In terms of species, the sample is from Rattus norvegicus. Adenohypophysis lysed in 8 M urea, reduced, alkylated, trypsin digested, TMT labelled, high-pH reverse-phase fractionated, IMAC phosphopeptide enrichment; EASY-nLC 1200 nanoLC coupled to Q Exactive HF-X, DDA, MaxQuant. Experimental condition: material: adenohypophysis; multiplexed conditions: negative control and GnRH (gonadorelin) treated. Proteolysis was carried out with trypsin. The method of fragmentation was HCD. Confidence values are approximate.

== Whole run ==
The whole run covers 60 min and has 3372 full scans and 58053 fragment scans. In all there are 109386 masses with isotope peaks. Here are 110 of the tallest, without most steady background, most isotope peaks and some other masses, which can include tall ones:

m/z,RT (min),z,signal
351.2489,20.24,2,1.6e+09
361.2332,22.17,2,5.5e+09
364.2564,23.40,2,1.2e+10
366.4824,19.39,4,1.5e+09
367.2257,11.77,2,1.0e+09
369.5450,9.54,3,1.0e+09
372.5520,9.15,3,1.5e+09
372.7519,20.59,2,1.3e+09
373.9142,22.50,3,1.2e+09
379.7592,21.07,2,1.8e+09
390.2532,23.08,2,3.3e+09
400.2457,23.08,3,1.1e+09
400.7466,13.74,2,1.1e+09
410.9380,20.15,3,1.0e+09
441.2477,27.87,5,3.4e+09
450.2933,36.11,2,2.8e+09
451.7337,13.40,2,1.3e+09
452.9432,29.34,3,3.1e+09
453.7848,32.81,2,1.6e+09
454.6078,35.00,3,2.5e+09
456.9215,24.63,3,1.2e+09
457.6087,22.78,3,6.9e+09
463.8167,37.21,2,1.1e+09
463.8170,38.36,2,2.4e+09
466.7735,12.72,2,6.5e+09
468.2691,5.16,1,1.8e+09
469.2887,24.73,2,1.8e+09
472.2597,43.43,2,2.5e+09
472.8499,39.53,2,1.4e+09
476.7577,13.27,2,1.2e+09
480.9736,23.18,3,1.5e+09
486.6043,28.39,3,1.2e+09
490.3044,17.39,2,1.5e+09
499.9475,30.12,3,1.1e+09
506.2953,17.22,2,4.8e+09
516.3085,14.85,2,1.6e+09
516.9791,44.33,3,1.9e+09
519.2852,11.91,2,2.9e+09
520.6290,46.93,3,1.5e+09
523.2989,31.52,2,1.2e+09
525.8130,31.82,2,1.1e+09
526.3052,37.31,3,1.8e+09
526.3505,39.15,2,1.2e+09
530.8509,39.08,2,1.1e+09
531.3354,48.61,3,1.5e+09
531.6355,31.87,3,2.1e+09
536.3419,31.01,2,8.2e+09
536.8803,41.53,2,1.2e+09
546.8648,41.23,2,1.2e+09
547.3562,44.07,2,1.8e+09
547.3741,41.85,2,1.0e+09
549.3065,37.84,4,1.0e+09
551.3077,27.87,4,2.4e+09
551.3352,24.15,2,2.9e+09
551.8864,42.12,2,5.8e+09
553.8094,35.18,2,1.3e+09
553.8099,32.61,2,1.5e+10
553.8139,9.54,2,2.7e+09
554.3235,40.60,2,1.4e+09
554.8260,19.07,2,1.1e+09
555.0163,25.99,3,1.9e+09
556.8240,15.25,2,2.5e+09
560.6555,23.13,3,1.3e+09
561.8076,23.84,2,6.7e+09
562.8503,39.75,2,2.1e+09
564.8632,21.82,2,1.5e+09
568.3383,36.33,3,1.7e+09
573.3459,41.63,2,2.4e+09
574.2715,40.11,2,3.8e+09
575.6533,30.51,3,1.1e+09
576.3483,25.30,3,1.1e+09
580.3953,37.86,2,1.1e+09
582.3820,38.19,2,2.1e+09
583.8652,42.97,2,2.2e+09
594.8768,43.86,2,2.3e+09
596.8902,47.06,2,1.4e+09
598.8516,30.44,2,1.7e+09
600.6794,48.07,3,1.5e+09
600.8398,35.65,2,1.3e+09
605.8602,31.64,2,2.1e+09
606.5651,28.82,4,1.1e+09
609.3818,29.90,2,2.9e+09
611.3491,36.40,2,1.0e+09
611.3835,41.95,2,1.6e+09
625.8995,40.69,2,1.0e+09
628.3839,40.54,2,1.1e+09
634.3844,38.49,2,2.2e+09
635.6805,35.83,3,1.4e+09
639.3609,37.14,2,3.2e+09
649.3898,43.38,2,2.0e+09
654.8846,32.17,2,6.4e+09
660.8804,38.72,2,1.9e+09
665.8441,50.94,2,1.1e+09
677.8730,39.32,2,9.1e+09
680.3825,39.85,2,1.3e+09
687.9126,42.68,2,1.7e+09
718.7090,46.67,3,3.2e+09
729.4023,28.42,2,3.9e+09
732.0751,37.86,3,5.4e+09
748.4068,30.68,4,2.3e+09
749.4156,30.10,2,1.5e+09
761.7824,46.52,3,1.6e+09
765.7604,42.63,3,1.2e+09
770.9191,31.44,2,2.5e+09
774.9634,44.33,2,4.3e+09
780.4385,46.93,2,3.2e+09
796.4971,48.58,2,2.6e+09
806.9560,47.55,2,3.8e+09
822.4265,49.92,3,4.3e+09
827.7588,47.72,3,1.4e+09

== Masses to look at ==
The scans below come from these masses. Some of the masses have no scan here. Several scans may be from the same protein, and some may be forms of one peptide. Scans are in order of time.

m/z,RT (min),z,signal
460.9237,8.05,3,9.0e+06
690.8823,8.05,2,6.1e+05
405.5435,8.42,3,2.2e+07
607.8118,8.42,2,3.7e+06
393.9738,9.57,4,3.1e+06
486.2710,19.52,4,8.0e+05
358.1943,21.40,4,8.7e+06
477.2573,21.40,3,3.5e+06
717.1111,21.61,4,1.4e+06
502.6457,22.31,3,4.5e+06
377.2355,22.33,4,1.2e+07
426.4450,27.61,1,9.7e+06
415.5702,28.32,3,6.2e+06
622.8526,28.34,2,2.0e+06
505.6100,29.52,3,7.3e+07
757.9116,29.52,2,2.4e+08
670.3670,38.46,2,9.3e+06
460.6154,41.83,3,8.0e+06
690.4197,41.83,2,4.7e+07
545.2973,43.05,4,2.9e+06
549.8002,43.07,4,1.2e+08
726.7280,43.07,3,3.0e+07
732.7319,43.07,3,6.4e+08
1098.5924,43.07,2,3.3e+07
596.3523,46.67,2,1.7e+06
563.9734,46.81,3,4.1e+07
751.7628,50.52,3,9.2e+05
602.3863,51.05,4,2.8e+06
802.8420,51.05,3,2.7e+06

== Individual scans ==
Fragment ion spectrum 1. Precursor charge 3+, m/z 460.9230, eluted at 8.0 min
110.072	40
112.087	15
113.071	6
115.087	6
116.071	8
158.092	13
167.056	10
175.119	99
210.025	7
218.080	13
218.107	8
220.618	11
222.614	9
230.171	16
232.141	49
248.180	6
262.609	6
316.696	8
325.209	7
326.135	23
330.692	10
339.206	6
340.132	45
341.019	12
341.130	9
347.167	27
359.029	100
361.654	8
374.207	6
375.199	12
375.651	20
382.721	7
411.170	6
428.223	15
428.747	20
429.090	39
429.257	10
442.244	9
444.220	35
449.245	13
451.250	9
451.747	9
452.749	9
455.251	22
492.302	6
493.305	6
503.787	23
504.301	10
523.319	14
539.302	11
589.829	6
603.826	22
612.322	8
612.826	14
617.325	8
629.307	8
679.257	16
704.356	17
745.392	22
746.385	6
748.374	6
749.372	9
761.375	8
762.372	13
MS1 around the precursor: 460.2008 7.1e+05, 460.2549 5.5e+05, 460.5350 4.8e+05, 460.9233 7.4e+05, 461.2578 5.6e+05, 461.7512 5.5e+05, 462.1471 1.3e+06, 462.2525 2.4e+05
Marked peaks:
175.12: y1 +R
375.20: y3 +AE
617.33: y5 +LE
704.36: y6 +S
339.21: b4++
382.72: b5++ +S
503.79: b7++ +LE
539.30: b8++ +A
603.83: b9++ +E
158.09: y1-NH3
523.32: b3-NH3
330.69: b4-NH3++
374.21: b5-NH3++
455.25: parent-NH3+++
110.07: immonium H
112.09: immonium R-NH3
230.17: intact tag
Call: [TMT6plex]-RPGHSLEAER
Conf.: very high

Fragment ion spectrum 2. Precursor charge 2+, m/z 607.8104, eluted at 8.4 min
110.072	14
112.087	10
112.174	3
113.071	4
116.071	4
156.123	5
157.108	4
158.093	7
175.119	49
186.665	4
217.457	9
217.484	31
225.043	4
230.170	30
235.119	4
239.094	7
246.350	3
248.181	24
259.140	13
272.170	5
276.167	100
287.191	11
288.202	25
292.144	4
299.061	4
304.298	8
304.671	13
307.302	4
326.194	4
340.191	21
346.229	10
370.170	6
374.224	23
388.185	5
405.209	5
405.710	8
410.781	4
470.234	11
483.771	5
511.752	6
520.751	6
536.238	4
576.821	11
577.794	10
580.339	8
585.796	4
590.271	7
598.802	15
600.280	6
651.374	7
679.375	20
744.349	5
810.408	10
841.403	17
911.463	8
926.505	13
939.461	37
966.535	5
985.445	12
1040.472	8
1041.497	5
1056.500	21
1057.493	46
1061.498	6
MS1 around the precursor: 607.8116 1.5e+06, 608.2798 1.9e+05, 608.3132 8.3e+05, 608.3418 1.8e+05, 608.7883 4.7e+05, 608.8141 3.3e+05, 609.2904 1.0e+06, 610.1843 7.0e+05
Marked peaks:
175.12: y1 +R
276.17: y2 +T
405.21: y3 +E
744.35: y6 +HAM
841.40: y7 +P
287.19: b1 +[TMT6plex]-G
374.22: b2 +S
304.67: b4++ +PH
679.38: b5 +A
340.19: b5++
810.41: b6 +M
405.71: b6++
939.46: b7 +E
470.23: b7++
520.75: b8++ +T
157.11: y1-H2O
158.09: y1-NH3
259.14: y2-NH3
388.19: y3-NH3
590.27: y5-NH3
511.75: b8-H2O++
346.23: a2
651.37: a5
911.46: a7
598.80: parent-H2O++
235.12: int PH
110.07: immonium H
112.09: immonium R-NH3
230.17: intact tag
Call: [TMT6plex]-GSPHAMETR
Conf.: very high

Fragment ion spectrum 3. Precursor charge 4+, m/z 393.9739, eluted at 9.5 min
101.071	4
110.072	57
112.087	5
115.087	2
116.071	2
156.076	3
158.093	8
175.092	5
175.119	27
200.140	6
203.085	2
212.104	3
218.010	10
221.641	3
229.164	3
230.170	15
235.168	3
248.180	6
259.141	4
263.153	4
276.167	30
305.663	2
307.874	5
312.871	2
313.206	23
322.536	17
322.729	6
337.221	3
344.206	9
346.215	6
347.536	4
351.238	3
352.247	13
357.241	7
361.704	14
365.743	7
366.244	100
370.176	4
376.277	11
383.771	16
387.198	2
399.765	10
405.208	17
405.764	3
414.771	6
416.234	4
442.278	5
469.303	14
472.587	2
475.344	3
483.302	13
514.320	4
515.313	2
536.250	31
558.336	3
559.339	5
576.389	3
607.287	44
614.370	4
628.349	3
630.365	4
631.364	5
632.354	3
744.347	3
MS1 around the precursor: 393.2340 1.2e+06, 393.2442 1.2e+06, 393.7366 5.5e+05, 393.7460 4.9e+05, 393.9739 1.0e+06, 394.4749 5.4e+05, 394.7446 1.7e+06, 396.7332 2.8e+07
Marked peaks:
175.12: y1 +R
276.17: y2 +T
405.21: y3 +E
536.25: y4 +M
607.29: y5 +A
744.35: y6 +H
322.73: b2++ +[TMT6plex]-K[TMT6plex]G
366.24: b3++ +S
414.77: b4++ +P
483.30: b5++ +H
322.54: b5+++
346.22: b6+++ +A
158.09: y1-NH3
259.14: y2-NH3
387.20: y3-H2O
357.24: b3-H2O++
405.76: b4-H2O++
175.09: int AM-CO
203.09: int AM
110.07: immonium H
112.09: immonium R-NH3
230.17: intact tag
Call: [TMT6plex]-K[TMT6plex]GSPHAMETR selected as M+1
Conf.: very high

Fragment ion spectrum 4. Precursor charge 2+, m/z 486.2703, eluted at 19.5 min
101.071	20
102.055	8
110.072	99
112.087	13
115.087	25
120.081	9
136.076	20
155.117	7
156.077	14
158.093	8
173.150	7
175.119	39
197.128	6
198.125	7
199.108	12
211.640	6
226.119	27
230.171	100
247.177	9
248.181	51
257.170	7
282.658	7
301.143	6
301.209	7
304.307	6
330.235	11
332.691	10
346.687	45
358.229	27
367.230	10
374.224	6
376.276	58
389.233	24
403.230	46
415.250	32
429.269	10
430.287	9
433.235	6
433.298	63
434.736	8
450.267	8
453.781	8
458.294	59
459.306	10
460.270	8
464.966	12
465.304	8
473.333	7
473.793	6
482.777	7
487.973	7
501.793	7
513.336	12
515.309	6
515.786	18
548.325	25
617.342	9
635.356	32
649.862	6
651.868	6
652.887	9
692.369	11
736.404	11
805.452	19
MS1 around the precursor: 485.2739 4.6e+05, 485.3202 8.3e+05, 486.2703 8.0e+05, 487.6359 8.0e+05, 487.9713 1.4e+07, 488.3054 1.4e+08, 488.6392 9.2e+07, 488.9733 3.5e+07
Marked peaks: nothing assigned
Call: unassigned

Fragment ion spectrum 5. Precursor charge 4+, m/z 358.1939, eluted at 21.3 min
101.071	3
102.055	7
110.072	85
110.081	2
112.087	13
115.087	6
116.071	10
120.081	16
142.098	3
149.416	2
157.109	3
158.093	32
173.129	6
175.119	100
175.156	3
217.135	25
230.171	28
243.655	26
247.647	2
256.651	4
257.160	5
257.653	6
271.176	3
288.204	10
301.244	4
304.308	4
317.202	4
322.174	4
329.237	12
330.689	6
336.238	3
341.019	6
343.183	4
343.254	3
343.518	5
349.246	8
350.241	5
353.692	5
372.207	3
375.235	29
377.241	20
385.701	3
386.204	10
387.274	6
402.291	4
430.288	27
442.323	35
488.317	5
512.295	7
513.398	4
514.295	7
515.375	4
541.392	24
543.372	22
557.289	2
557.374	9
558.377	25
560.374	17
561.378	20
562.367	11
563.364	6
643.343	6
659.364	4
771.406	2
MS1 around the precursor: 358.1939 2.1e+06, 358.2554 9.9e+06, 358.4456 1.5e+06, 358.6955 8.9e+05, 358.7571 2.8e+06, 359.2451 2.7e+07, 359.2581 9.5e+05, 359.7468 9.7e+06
Marked peaks:
175.12: y1 +R
288.20: y2 +L
375.24: y3 +S
512.30: y4 +H
256.65: y4++
659.36: y5 +F
377.24: b1 +[TMT6plex]-F
514.30: b2 +H
257.65: b2++
643.34: b3 +E
322.17: b3++
771.41: b4 +Q
386.20: b4++
157.11: y1-H2O
158.09: y1-NH3
271.18: y2-NH3
247.65: y4-H2O++
385.70: y6-NH3++
349.25: a1
353.69: parent-H2O++++
101.07: immonium Q
102.06: immonium E
110.07: immonium H
112.09: immonium R-NH3
120.08: immonium F
230.17: intact tag
Call: [TMT6plex]-FHEQFHSLR
Conf.: very high

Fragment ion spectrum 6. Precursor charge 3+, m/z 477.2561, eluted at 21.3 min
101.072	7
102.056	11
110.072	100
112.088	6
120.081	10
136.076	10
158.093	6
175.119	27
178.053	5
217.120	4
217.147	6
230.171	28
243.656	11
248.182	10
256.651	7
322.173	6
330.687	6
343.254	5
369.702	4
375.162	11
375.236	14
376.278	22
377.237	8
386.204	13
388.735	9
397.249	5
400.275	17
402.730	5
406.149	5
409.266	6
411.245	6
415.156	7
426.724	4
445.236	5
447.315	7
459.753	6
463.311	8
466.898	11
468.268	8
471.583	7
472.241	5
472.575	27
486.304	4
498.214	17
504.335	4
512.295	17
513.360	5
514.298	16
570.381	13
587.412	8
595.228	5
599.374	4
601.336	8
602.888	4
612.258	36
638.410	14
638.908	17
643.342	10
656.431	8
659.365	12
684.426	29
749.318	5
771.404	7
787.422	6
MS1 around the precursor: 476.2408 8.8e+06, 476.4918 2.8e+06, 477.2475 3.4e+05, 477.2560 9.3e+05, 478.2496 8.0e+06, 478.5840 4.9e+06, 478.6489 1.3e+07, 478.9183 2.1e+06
Same neutral mass as scan 5, at another charge and at about the same time. Shared peaks include that scan's b3++, b4, b4++, y1, y3, y4, y4++ and y5.
Marked peaks:
175.12: y1 +R
375.24: y3 +SL
512.30: y4 +H
256.65: y4++
659.37: y5 +F
787.42: y6 +Q
377.24: b1 +[TMT6plex]-F
514.30: b2 +H
643.34: b3 +E
322.17: b3++
771.40: b4 +Q
386.20: b4++
158.09: y1-NH3
486.30: a2
471.58: parent-NH3+++
101.07: immonium Q
102.06: immonium E
110.07: immonium H
112.09: immonium R-NH3
120.08: immonium F
230.17: intact tag
Call: [TMT6plex]-FHEQFHSLR
Conf.: very high
Further peaks fit a co-eluting peptide: [TMT6plex]-LGLGNHNYC[Carbamidomethyl]R, 3+, precursor 478.25. Ions: b2 400.28, y3 498.21, b3 513.36, b4 570.38, y4 612.26, b5 684.43, y5 749.32

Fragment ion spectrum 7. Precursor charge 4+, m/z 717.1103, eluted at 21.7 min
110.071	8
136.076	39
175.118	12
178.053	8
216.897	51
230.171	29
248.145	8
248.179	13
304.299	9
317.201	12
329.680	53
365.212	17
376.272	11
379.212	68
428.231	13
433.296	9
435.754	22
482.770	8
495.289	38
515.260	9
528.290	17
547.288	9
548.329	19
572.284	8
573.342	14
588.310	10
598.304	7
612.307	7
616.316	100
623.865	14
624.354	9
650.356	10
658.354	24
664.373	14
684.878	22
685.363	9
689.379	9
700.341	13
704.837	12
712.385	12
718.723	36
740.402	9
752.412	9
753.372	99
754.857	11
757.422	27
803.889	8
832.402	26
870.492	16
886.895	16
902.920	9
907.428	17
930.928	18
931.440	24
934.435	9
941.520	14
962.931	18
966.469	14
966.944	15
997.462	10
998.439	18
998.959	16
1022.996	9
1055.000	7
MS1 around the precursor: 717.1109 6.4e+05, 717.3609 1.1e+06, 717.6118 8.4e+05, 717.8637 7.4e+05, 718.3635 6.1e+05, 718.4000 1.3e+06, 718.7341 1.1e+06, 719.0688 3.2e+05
Marked peaks:
175.12: y1 +R
624.35: y6
482.77: y9++ +PSR
547.29: y10++ +E
704.84: y13++ +GEE
753.37: y14++ +P
803.89: y15++ +T
832.40: y16++ +G
934.44: y18++ +GM[Oxidation]
962.93: y19++ +G
1055.00: y21++ +LA
495.29: b2 +[TMT6plex]-QH
248.15: b2++
658.35: b3 +Y
329.68: b3++
757.42: b4 +V
379.21: b4++
870.49: b5 +L
435.75: b5++
528.29: b8++ +AGG
1023.00: y21-CH4SO++
740.40: b4-NH3
110.07: immonium H
136.08: immonium Y
230.17: intact tag
Call: [TMT6plex]-QHYVLAGGM[Oxidation]GTPGEEEPSRPSPAPR
Conf.: very high

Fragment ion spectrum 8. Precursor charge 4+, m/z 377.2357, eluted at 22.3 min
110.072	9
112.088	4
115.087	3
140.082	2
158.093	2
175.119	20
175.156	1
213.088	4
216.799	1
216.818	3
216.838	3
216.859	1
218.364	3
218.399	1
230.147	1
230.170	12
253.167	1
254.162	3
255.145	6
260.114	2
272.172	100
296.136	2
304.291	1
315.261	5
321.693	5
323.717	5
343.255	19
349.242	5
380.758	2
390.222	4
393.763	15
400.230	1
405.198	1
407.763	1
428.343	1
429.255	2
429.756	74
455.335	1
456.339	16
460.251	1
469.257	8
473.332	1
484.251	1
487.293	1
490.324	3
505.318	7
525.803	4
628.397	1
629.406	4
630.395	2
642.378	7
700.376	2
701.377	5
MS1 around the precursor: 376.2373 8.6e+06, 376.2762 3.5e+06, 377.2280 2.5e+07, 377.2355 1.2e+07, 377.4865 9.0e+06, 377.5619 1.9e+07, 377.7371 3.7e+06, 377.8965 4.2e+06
Marked peaks:
505.32: y2 +EK[TMT6plex]
642.38: y3 +H
321.69: y3++
390.22: y4++ +H
469.26: y6++ +GT
525.80: y7++ +L
343.26: b1 +[TMT6plex]-I
456.34: b2 +I
460.25: y6-H2O++
315.26: a1
428.34: a2
296.14: int GTH
110.07: immonium H
230.17: intact tag
Call: [TMT6plex]-IILGTHHEK[TMT6plex]
Conf.: very high

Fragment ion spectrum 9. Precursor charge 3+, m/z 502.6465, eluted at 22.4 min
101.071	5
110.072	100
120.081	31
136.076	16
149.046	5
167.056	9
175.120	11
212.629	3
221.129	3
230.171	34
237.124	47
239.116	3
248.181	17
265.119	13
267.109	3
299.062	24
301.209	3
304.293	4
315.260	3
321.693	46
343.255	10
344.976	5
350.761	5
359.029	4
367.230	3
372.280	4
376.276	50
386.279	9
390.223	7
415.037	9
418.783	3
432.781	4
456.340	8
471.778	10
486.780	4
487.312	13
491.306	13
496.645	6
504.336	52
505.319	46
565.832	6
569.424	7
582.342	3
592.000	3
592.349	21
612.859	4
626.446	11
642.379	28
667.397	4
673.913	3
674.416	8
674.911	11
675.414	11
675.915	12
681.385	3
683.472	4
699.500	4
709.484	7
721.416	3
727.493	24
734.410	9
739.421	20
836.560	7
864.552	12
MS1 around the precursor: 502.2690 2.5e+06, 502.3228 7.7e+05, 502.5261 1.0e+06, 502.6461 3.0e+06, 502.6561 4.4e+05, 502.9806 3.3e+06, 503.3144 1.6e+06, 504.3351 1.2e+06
Same neutral mass as scan 8, in a different charge state and at about the same time. The peaks in common include scan 8's b1, b2, y2, y3, y3++ and y4++.
Marked peaks:
376.28: y1 +K[TMT6plex]
505.32: y2 +E
642.38: y3 +H
321.69: y3++
390.22: y4++ +H
582.34: y8++
343.26: b1 +[TMT6plex]-I
456.34: b2 +I
569.42: b3 +L
626.45: b4 +G
727.49: b5 +T
864.55: b6 +H
432.78: b6++
565.83: b8++ +HE
487.31: y2-H2O
709.48: b5-H2O
315.26: a1
699.50: a5
836.56: a6
496.65: parent-H2O+++
239.12: int TH
267.11: int HE
110.07: immonium H
230.17: intact tag
Call: [TMT6plex]-IILGTHHEK[TMT6plex]
Conf.: very high

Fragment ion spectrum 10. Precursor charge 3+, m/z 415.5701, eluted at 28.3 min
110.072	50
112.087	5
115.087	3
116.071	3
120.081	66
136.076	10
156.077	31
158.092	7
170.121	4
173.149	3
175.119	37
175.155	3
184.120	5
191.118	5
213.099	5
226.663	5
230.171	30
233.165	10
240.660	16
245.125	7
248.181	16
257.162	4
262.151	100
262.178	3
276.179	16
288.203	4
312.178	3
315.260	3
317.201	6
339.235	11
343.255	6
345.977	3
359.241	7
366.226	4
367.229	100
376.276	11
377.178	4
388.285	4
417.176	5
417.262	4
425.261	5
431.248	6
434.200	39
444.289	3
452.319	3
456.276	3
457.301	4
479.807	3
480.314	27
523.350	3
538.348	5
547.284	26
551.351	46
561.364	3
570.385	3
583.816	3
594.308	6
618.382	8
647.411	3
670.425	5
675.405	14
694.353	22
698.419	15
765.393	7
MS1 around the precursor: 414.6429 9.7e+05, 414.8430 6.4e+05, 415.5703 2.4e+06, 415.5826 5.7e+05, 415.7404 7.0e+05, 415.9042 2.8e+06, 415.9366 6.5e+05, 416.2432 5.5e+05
Marked peaks:
175.12: y1 +R
262.15: y2 +S
377.18: y3 +D
434.20: y4 +G
547.28: y5 +I
694.35: y6 +F
765.39: y7 +A
367.23: b1 +[TMT6plex]-H
184.12: b1++
480.31: b2 +I
240.66: b2++
551.35: b3 +A
276.18: b3++
698.42: b4 +F
158.09: y1-NH3
245.13: y2-NH3
417.18: y4-NH3
339.24: a1
452.32: a2
670.43: a4
110.07: immonium H
112.09: immonium R-NH3
120.08: immonium F
230.17: intact tag
Call: [TMT6plex]-HIAFIGDSR
Conf.: very high

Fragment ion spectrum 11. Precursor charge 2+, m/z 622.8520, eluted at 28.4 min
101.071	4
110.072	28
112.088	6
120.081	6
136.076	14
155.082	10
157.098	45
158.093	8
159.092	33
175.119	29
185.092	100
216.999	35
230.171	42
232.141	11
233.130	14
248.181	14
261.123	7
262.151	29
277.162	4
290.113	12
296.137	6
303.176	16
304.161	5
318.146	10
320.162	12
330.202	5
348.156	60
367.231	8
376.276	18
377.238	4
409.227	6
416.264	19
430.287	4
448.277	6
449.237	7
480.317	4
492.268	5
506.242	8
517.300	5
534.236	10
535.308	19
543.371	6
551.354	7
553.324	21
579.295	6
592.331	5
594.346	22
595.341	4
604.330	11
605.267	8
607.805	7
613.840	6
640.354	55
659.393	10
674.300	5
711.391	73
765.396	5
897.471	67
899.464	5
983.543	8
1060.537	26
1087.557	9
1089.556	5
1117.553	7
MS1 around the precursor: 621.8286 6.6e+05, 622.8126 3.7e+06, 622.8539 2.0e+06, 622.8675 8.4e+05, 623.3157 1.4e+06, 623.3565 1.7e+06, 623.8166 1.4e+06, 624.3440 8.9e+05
Same neutral mass as scan 10, in a different charge state and at about the same time. Shared peaks include that scan's b1, b2, b3, y1, y2 and y7.
Marked peaks:
175.12: y1 +R
262.15: y2 +S
765.40: y7
367.23: b1 +[TMT6plex]-H
480.32: b2 +I
551.35: b3 +A
983.54: b7
158.09: y1-NH3
613.84: parent-H2O++
110.07: immonium H
112.09: immonium R-NH3
120.08: immonium F
230.17: intact tag
Call: [TMT6plex]-HIAFIGDSR
Conf.: high

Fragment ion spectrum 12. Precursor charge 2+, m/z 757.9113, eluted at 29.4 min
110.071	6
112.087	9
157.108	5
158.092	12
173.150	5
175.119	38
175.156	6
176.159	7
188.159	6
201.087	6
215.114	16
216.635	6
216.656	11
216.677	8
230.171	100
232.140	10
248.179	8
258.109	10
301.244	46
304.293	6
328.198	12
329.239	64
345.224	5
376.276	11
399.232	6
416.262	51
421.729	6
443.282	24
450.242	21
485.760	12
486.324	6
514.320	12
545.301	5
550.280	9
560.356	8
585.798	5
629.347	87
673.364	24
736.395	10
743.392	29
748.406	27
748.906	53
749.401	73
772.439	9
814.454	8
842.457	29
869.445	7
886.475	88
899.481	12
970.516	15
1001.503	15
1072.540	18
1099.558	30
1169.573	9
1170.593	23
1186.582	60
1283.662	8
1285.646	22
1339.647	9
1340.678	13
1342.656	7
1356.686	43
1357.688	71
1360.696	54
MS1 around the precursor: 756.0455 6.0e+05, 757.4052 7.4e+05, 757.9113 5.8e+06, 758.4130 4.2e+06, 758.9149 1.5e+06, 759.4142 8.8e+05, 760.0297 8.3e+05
Marked peaks:
175.12: y1 +R
232.14: y2 +G
345.22: y3 +L
416.26: y4 +A
545.30: y5 +E
673.36: y7 +GA
772.44: y8 +V
886.48: y9 +N
1001.50: y10 +D
1072.54: y11 +A
1186.58: y12 +N
329.24: b1 +[TMT6plex]-V
443.28: b2 +N
514.32: b3 +A
629.35: b4 +D
743.39: b5 +N
842.46: b6 +V
899.48: b7 +G
970.52: b8 +A
1099.56: b9 +E
1170.59: b10 +A
157.11: y1-H2O
158.09: y1-NH3
215.11: y2-NH3
328.20: y3-NH3
399.23: y4-NH3
869.45: y9-NH3
301.24: a1
486.32: a3
748.91: parent-H2O++
749.40: parent-NH3++
201.09: int AE
258.11: int GAE
112.09: immonium R-NH3
230.17: intact tag
Call: [TMT6plex]-VNADNVGAEALGR
Conf.: very high

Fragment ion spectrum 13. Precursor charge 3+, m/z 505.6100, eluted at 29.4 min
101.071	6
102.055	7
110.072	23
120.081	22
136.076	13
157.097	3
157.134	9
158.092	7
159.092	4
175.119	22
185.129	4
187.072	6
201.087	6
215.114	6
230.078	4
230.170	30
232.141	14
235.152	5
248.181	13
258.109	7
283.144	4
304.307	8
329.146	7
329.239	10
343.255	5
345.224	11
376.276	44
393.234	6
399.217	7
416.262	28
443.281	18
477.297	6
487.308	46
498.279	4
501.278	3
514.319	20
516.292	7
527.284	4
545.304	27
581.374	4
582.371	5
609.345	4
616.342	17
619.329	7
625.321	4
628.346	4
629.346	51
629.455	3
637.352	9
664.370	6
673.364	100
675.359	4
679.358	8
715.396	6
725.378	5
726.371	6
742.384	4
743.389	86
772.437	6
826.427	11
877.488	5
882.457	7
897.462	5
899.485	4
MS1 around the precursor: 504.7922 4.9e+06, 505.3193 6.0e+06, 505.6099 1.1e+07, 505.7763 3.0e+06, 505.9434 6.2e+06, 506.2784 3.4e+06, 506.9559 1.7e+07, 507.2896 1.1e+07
The same neutral mass as scan 12, in a different charge state and at about the same time. Recurring here: scan 12's b7, y1, y2, y3, y4, y5, y7 and y8.
Marked peaks:
175.12: y1 +R
232.14: y2 +G
345.22: y3 +L
416.26: y4 +A
545.30: y5 +E
616.34: y6 +A
673.36: y7 +G
772.44: y8 +V
329.24: b1 +[TMT6plex]-V
443.28: b2 +N
514.32: b3 +A
629.35: b4 +D
743.39: b5 +N
899.49: b7 +VG
158.09: y1-NH3
215.11: y2-NH3
725.38: b5-H2O
882.46: b7-NH3
715.40: a5
157.10: int VG
157.13: int AL-CO
185.13: int AL
187.07: int AD
201.09: int AE
230.08: int DN
258.11: int GAE
329.15: int DNV
102.06: immonium E
230.17: intact tag
Call: [TMT6plex]-VNADNVGAEALGR
Conf.: very high

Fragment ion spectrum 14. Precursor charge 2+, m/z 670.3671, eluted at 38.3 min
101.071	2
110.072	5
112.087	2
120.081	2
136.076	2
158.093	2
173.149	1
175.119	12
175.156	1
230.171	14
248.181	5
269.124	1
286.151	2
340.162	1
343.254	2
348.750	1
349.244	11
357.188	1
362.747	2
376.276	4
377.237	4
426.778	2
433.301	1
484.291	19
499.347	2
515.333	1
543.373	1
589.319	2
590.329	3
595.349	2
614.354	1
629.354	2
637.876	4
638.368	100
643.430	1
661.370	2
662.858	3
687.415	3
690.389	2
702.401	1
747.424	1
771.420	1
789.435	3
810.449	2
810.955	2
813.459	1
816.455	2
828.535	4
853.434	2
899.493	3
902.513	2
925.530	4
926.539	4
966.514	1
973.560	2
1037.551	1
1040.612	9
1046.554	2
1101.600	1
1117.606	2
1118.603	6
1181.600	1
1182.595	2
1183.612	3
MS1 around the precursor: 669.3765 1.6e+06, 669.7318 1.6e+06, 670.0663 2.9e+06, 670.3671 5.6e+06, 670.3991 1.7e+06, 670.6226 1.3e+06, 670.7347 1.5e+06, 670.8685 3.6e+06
Marked peaks:
175.12: y1 +R
687.42: y6
816.46: y7 +E
377.24: b1 +[TMT6plex]-F
853.43: b5
966.51: b6 +L
1037.55: b7 +A
158.09: y1-NH3
286.15: y2-NH3
357.19: y3-NH3
899.49: y8-CH4SO
589.32: b3-CH4SO
702.40: b4-CH4SO
789.44: b5-CH4SO
902.51: b6-CH4SO
973.56: b7-CH4SO
349.24: a1
638.37: parent-CH4SO++
101.07: immonium Q
112.09: immonium R-NH3
120.08: immonium F
230.17: intact tag
Call: [TMT6plex]-FM[Oxidation]ELSLAQR
Conf.: very high

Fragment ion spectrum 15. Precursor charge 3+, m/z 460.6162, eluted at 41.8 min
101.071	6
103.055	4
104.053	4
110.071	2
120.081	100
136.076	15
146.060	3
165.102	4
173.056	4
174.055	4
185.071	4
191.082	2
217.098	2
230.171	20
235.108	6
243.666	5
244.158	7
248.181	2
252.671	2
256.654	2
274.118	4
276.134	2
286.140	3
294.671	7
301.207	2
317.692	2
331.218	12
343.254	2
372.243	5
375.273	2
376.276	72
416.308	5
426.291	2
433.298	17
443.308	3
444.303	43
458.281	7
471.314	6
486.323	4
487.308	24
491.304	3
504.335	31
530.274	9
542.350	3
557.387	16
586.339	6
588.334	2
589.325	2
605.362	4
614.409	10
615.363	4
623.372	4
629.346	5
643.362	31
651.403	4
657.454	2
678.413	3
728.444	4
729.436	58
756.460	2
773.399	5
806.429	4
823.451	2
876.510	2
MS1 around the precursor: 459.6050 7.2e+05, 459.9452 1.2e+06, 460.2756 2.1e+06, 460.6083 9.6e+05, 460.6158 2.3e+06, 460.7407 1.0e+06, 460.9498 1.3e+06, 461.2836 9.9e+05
Marked peaks:
376.28: y1 +K[TMT6plex]
504.34: y2 +Q
252.67: y2++
651.40: y3 +F
823.45: y5 +GD
331.22: b1 +[TMT6plex]-T
444.30: b2 +I
557.39: b3 +I
614.41: b4 +G
729.44: b5 +D
876.51: b6 +F
486.32: y2-H2O
487.31: y2-NH3
244.16: y2-NH3++
317.69: y3-NH3++
806.43: y5-NH3
426.29: b2-H2O
416.31: a2
173.06: int GD
276.13: int FQ
286.14: int IGD
101.07: immonium Q
120.08: immonium F
230.17: intact tag
Call: [TMT6plex]-TIIGDFQK[TMT6plex]
Conf.: very high

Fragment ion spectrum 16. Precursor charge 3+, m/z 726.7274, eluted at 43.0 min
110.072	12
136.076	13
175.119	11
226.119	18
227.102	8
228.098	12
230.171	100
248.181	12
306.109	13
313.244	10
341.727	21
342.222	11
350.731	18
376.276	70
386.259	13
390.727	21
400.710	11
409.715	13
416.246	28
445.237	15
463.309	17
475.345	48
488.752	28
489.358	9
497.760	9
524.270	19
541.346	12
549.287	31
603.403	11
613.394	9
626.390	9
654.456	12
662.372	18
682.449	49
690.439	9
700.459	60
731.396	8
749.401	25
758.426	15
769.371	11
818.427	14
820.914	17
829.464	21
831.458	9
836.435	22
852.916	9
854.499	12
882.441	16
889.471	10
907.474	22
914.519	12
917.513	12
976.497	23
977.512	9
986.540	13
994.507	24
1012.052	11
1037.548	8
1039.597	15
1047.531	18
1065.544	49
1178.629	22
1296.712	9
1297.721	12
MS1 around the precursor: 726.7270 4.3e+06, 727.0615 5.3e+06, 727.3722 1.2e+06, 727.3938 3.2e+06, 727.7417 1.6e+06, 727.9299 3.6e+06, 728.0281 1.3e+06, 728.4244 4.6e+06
Marked peaks: nothing assigned
Call: unknown

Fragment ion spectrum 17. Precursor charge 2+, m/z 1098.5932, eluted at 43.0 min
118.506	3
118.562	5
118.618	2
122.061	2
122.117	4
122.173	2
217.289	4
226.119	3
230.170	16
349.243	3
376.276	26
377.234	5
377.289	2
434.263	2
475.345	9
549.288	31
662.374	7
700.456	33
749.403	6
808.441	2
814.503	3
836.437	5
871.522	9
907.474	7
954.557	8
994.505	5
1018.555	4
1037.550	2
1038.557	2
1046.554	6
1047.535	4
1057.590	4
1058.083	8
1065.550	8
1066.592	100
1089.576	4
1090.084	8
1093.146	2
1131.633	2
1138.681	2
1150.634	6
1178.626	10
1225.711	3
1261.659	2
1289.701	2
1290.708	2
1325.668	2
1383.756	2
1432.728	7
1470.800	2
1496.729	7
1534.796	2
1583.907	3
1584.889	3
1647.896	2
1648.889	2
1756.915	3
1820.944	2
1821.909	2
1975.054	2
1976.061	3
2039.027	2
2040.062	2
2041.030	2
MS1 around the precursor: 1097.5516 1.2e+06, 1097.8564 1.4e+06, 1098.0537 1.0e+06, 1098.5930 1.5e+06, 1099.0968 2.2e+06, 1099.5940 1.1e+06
Marked peaks:
376.28: y1 +K[TMT6plex]
475.35: y2 +V
700.46: y4 +PQ
814.50: y5 +N
871.52: y6 +G
1018.56: y7 +M[Oxidation]
1131.63: y8 +I
1289.70: y10 +SA
1534.80: y13 +SSA
1647.90: y14 +L
434.26: b2 +[TMT6plex]-FG
549.29: b3 +D
662.37: b4 +L
749.40: b5 +S
836.44: b6 +S
907.47: b7 +A
994.51: b8 +S
1065.55: b9 +A
1178.63: b10 +I
1325.67: b11 +M[Oxidation]
1496.73: b13 +GN
954.56: y7-CH4SO
1138.68: y9-CH4SO
1225.71: y10-CH4SO
1583.91: y14-CH4SO
1047.54: b9-H2O
1261.66: b11-CH4SO
1432.73: b13-CH4SO
1756.92: b16-CH4SO
349.24: a1
808.44: a6
1037.55: a9
1150.63: a10
1066.59: parent-CH4SO++
1089.58: parent-H2O++
1090.08: parent-NH3++
226.12: int PQ
230.17: intact tag
1290.71: y10 isotope
1648.89: y14 isotope
Call: [TMT6plex]-FGDLSSASAIM[Oxidation]GNPQVK[TMT6plex]
Conf.: very high

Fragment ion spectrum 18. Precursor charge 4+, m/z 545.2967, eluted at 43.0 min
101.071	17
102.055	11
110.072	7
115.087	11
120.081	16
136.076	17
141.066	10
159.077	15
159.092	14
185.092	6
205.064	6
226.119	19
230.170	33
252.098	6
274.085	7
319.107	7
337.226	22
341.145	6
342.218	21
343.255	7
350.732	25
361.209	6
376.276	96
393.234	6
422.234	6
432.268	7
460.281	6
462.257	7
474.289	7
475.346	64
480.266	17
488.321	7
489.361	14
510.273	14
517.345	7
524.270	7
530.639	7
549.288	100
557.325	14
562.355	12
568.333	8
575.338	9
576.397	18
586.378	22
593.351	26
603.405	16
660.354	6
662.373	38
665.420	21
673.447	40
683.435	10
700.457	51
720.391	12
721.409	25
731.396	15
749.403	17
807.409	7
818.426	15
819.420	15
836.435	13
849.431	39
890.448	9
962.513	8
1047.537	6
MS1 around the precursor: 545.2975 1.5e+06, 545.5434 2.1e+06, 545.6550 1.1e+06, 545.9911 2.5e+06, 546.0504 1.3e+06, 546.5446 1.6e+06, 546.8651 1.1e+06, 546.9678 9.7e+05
Marked peaks: nothing assigned
Call: no reliable match

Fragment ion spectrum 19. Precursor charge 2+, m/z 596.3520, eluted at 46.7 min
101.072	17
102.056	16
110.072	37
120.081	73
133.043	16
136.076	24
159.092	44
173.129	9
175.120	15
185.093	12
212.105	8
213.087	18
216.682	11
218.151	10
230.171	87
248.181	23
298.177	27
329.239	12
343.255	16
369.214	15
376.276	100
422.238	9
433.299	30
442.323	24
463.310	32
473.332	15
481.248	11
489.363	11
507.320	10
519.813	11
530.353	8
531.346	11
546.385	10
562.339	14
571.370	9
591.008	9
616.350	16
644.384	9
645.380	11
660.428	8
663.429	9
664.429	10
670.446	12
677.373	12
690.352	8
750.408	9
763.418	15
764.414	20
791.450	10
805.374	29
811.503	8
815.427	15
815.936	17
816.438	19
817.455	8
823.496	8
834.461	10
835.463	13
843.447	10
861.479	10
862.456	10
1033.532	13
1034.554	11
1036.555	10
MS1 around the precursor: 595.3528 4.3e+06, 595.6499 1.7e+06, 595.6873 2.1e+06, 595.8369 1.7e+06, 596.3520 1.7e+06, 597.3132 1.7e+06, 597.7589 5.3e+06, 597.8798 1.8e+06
Marked peaks:
376.28: y1 +K[TMT6plex]
433.30: y2 +G
546.39: y3 +L
660.43: y4 +N
823.50: y5 +Y
185.09: b2 +[Acetyl]-AA
298.18: b3 +L
369.21: b4 +A
816.44: b8
136.08: immonium Y
230.17: intact tag
Call: [Acetyl]-AALAYNLGK[TMT6plex]
Conf.: very high

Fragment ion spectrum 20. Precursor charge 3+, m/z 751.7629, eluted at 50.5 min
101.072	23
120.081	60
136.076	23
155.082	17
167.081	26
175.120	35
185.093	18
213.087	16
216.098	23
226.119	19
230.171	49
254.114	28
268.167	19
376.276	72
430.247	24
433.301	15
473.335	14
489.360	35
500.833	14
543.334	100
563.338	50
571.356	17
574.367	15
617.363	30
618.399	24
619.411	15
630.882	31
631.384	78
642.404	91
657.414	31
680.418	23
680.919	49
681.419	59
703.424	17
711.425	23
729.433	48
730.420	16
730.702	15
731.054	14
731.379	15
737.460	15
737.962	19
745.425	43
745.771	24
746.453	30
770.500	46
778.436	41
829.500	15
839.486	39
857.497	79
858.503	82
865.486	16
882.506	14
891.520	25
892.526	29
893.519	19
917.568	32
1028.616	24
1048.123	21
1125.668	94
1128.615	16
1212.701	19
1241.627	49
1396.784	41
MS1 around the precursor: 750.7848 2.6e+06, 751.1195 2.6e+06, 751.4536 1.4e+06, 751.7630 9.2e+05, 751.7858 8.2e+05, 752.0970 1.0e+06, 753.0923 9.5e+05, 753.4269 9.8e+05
Marked peaks:
175.12: y1 +R
617.36: y5
745.43: y6 +Q
858.50: y7 +L
1028.62: y9 +GL
1125.67: y10 +P
563.34: y10++
1212.70: y11 +S
1396.78: y13 +PS
430.25: b2 +[TMT6plex]-EA
543.33: b3 +L
642.40: b4 +V
729.43: b5 +S
857.50: b6 +Q
1128.62: b9 +PSS
711.43: b5-H2O
839.49: b6-H2O
829.50: a6
155.08: int PG
167.08: int PS-H2O
185.09: int PS
216.10: int SQ
226.12: int QP
268.17: int PGL
101.07: immonium Q
230.17: intact tag
Call: [TMT6plex]-EALVSQPSSPGLLQSLLER
Conf.: very high

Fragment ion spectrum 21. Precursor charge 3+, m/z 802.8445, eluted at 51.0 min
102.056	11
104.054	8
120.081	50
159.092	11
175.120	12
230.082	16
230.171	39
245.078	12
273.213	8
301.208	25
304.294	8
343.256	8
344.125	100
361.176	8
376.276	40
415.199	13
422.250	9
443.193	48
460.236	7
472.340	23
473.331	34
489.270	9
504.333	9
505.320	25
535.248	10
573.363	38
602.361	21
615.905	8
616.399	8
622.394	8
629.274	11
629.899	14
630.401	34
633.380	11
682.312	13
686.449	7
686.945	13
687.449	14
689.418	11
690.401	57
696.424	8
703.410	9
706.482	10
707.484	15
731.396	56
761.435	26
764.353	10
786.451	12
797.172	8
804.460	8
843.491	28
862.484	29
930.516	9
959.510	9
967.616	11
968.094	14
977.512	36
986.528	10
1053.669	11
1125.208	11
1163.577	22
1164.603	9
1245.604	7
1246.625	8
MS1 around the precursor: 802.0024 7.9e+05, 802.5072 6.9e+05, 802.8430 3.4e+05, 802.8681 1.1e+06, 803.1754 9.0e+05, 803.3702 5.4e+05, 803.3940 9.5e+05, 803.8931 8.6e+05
Marked peaks:
376.28: y1 +K[TMT6plex]
473.33: y2 +P
472.34: y4++ +LK[TMT6plex]
622.39: y7++ +GQD
301.21: b1 +[TMT6plex]-A
696.42: b5
273.21: a1
797.17: parent-NH3+++
230.17: intact tag
Call: [TMT6plex]-APLQGILQLGQDLK[TMT6plex]PK[TMT6plex]
Conf.: high

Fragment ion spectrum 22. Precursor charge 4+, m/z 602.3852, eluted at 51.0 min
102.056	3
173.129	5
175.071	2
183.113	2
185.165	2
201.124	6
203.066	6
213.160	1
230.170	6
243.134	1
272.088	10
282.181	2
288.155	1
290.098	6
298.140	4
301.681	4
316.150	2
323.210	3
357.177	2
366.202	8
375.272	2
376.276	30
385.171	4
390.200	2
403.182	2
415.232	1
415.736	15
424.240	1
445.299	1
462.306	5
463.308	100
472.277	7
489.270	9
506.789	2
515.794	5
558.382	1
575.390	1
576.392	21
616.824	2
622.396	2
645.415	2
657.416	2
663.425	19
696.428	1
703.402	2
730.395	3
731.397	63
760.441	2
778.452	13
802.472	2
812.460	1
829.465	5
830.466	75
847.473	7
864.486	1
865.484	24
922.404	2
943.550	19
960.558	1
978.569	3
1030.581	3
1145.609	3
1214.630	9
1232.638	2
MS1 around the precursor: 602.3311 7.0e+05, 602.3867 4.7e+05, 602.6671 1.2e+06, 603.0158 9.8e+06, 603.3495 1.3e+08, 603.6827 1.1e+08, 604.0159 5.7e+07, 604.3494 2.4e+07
The same neutral mass as scan 21, in a different charge state and at about the same time. Recurring here: that scan's b5, y1 and y7++.
Marked peaks:
376.28: y1 +K[TMT6plex]
622.40: y7++
696.43: b5
230.17: intact tag
Call: [TMT6plex]-APLQGILQLGQDLK[TMT6plex]PK[TMT6plex]
Conf.: low
Alternative assignments: [TMT6plex]-VHVGPK[TMT6plex]PGK[TMT6plex]GADLSK[TMT6plex], very low

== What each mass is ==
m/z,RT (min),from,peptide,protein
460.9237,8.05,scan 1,[TMT6plex]-RPGHSLEAER,Hip1r
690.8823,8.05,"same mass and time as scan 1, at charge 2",[TMT6plex]-RPGHSLEAER,Hip1r
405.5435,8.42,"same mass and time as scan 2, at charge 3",[TMT6plex]-GSPHAMETR,Vbp1
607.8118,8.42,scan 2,[TMT6plex]-GSPHAMETR,Vbp1
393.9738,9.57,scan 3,[TMT6plex]-K[TMT6plex]GSPHAMETR selected as M+1,Vbp1
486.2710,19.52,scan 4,not assigned,-
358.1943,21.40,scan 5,[TMT6plex]-FHEQFHSLR,Hip1r
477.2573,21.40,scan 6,[TMT6plex]-FHEQFHSLR,Hip1r
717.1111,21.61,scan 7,[TMT6plex]-QHYVLAGGM[Oxidation]GTPGEEEPSRPSPAPR,Hip1r
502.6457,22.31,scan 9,[TMT6plex]-IILGTHHEK[TMT6plex],Hip1r
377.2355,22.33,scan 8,[TMT6plex]-IILGTHHEK[TMT6plex],Hip1r
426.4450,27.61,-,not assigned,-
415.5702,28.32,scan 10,[TMT6plex]-HIAFIGDSR,Casd1
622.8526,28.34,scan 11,[TMT6plex]-HIAFIGDSR,Casd1
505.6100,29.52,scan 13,[TMT6plex]-VNADNVGAEALGR,Hemoglobin subunit beta-2 (P11517) (or a close relative)
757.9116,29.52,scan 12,[TMT6plex]-VNADNVGAEALGR,Hemoglobin subunit beta-2 (P11517) (or a close relative)
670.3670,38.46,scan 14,[TMT6plex]-FM[Oxidation]ELSLAQR,Vbp1
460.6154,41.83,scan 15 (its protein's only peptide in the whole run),[TMT6plex]-TIIGDFQK[TMT6plex],Syap1 (rests on one peptide)
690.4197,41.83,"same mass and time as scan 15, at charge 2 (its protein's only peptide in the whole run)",[TMT6plex]-TIIGDFQK[TMT6plex],Syap1 (rests on one peptide)
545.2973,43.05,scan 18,not assigned,-
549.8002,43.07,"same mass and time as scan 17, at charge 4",[TMT6plex]-FGDLSSASAIM[Oxidation]GNPQVK[TMT6plex],Hemoglobin subunit beta-2 (P11517) (or a close relative)
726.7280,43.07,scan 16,not assigned,-
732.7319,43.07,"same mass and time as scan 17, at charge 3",[TMT6plex]-FGDLSSASAIM[Oxidation]GNPQVK[TMT6plex],Hemoglobin subunit beta-2 (P11517) (or a close relative)
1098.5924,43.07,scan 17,[TMT6plex]-FGDLSSASAIM[Oxidation]GNPQVK[TMT6plex],Hemoglobin subunit beta-2 (P11517) (or a close relative)
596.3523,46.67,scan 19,[Acetyl]-AALAYNLGK[TMT6plex],Casd1
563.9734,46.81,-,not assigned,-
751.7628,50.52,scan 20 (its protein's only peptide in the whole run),[TMT6plex]-EALVSQPSSPGLLQSLLER,Kdm5c (rests on one peptide)
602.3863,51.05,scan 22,[TMT6plex]-APLQGILQLGQDLK[TMT6plex]PK[TMT6plex] (uncertain),"Hip1r, if the peptide is right"
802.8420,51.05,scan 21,[TMT6plex]-APLQGILQLGQDLK[TMT6plex]PK[TMT6plex],Hip1r

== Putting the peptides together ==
- Scans 1, 5, 6, 7, 8, 9 and 21: 5 peptides of Huntingtin-interacting protein 1-related protein (Hip1r, Q99PW9). These scans cover residues 27-36, 66-74, 265-273, 766-781 and 1018-1042 of its 1079 residues. Scan 22 may belong here too.
- Scans 2, 3 and 14: 3 peptides of Prefoldin subunit 3 (Vbp1, A6KU95). These scans cover residues 59-67 and 92-101 of its 172 residues.
- Scans 10, 11 and 19: 2 peptides of N-acetylneuraminate (7)9-O-acetyltransferase (Casd1, M0R6Q0). These scans cover residues 140-148 and 225-233 of its 935 residues.
- Scans 12, 13 and 17: 2 peptides of Hemoglobin subunit beta-2 (P11517). These scans cover residues 19-31 and 46-62 of its 147 residues.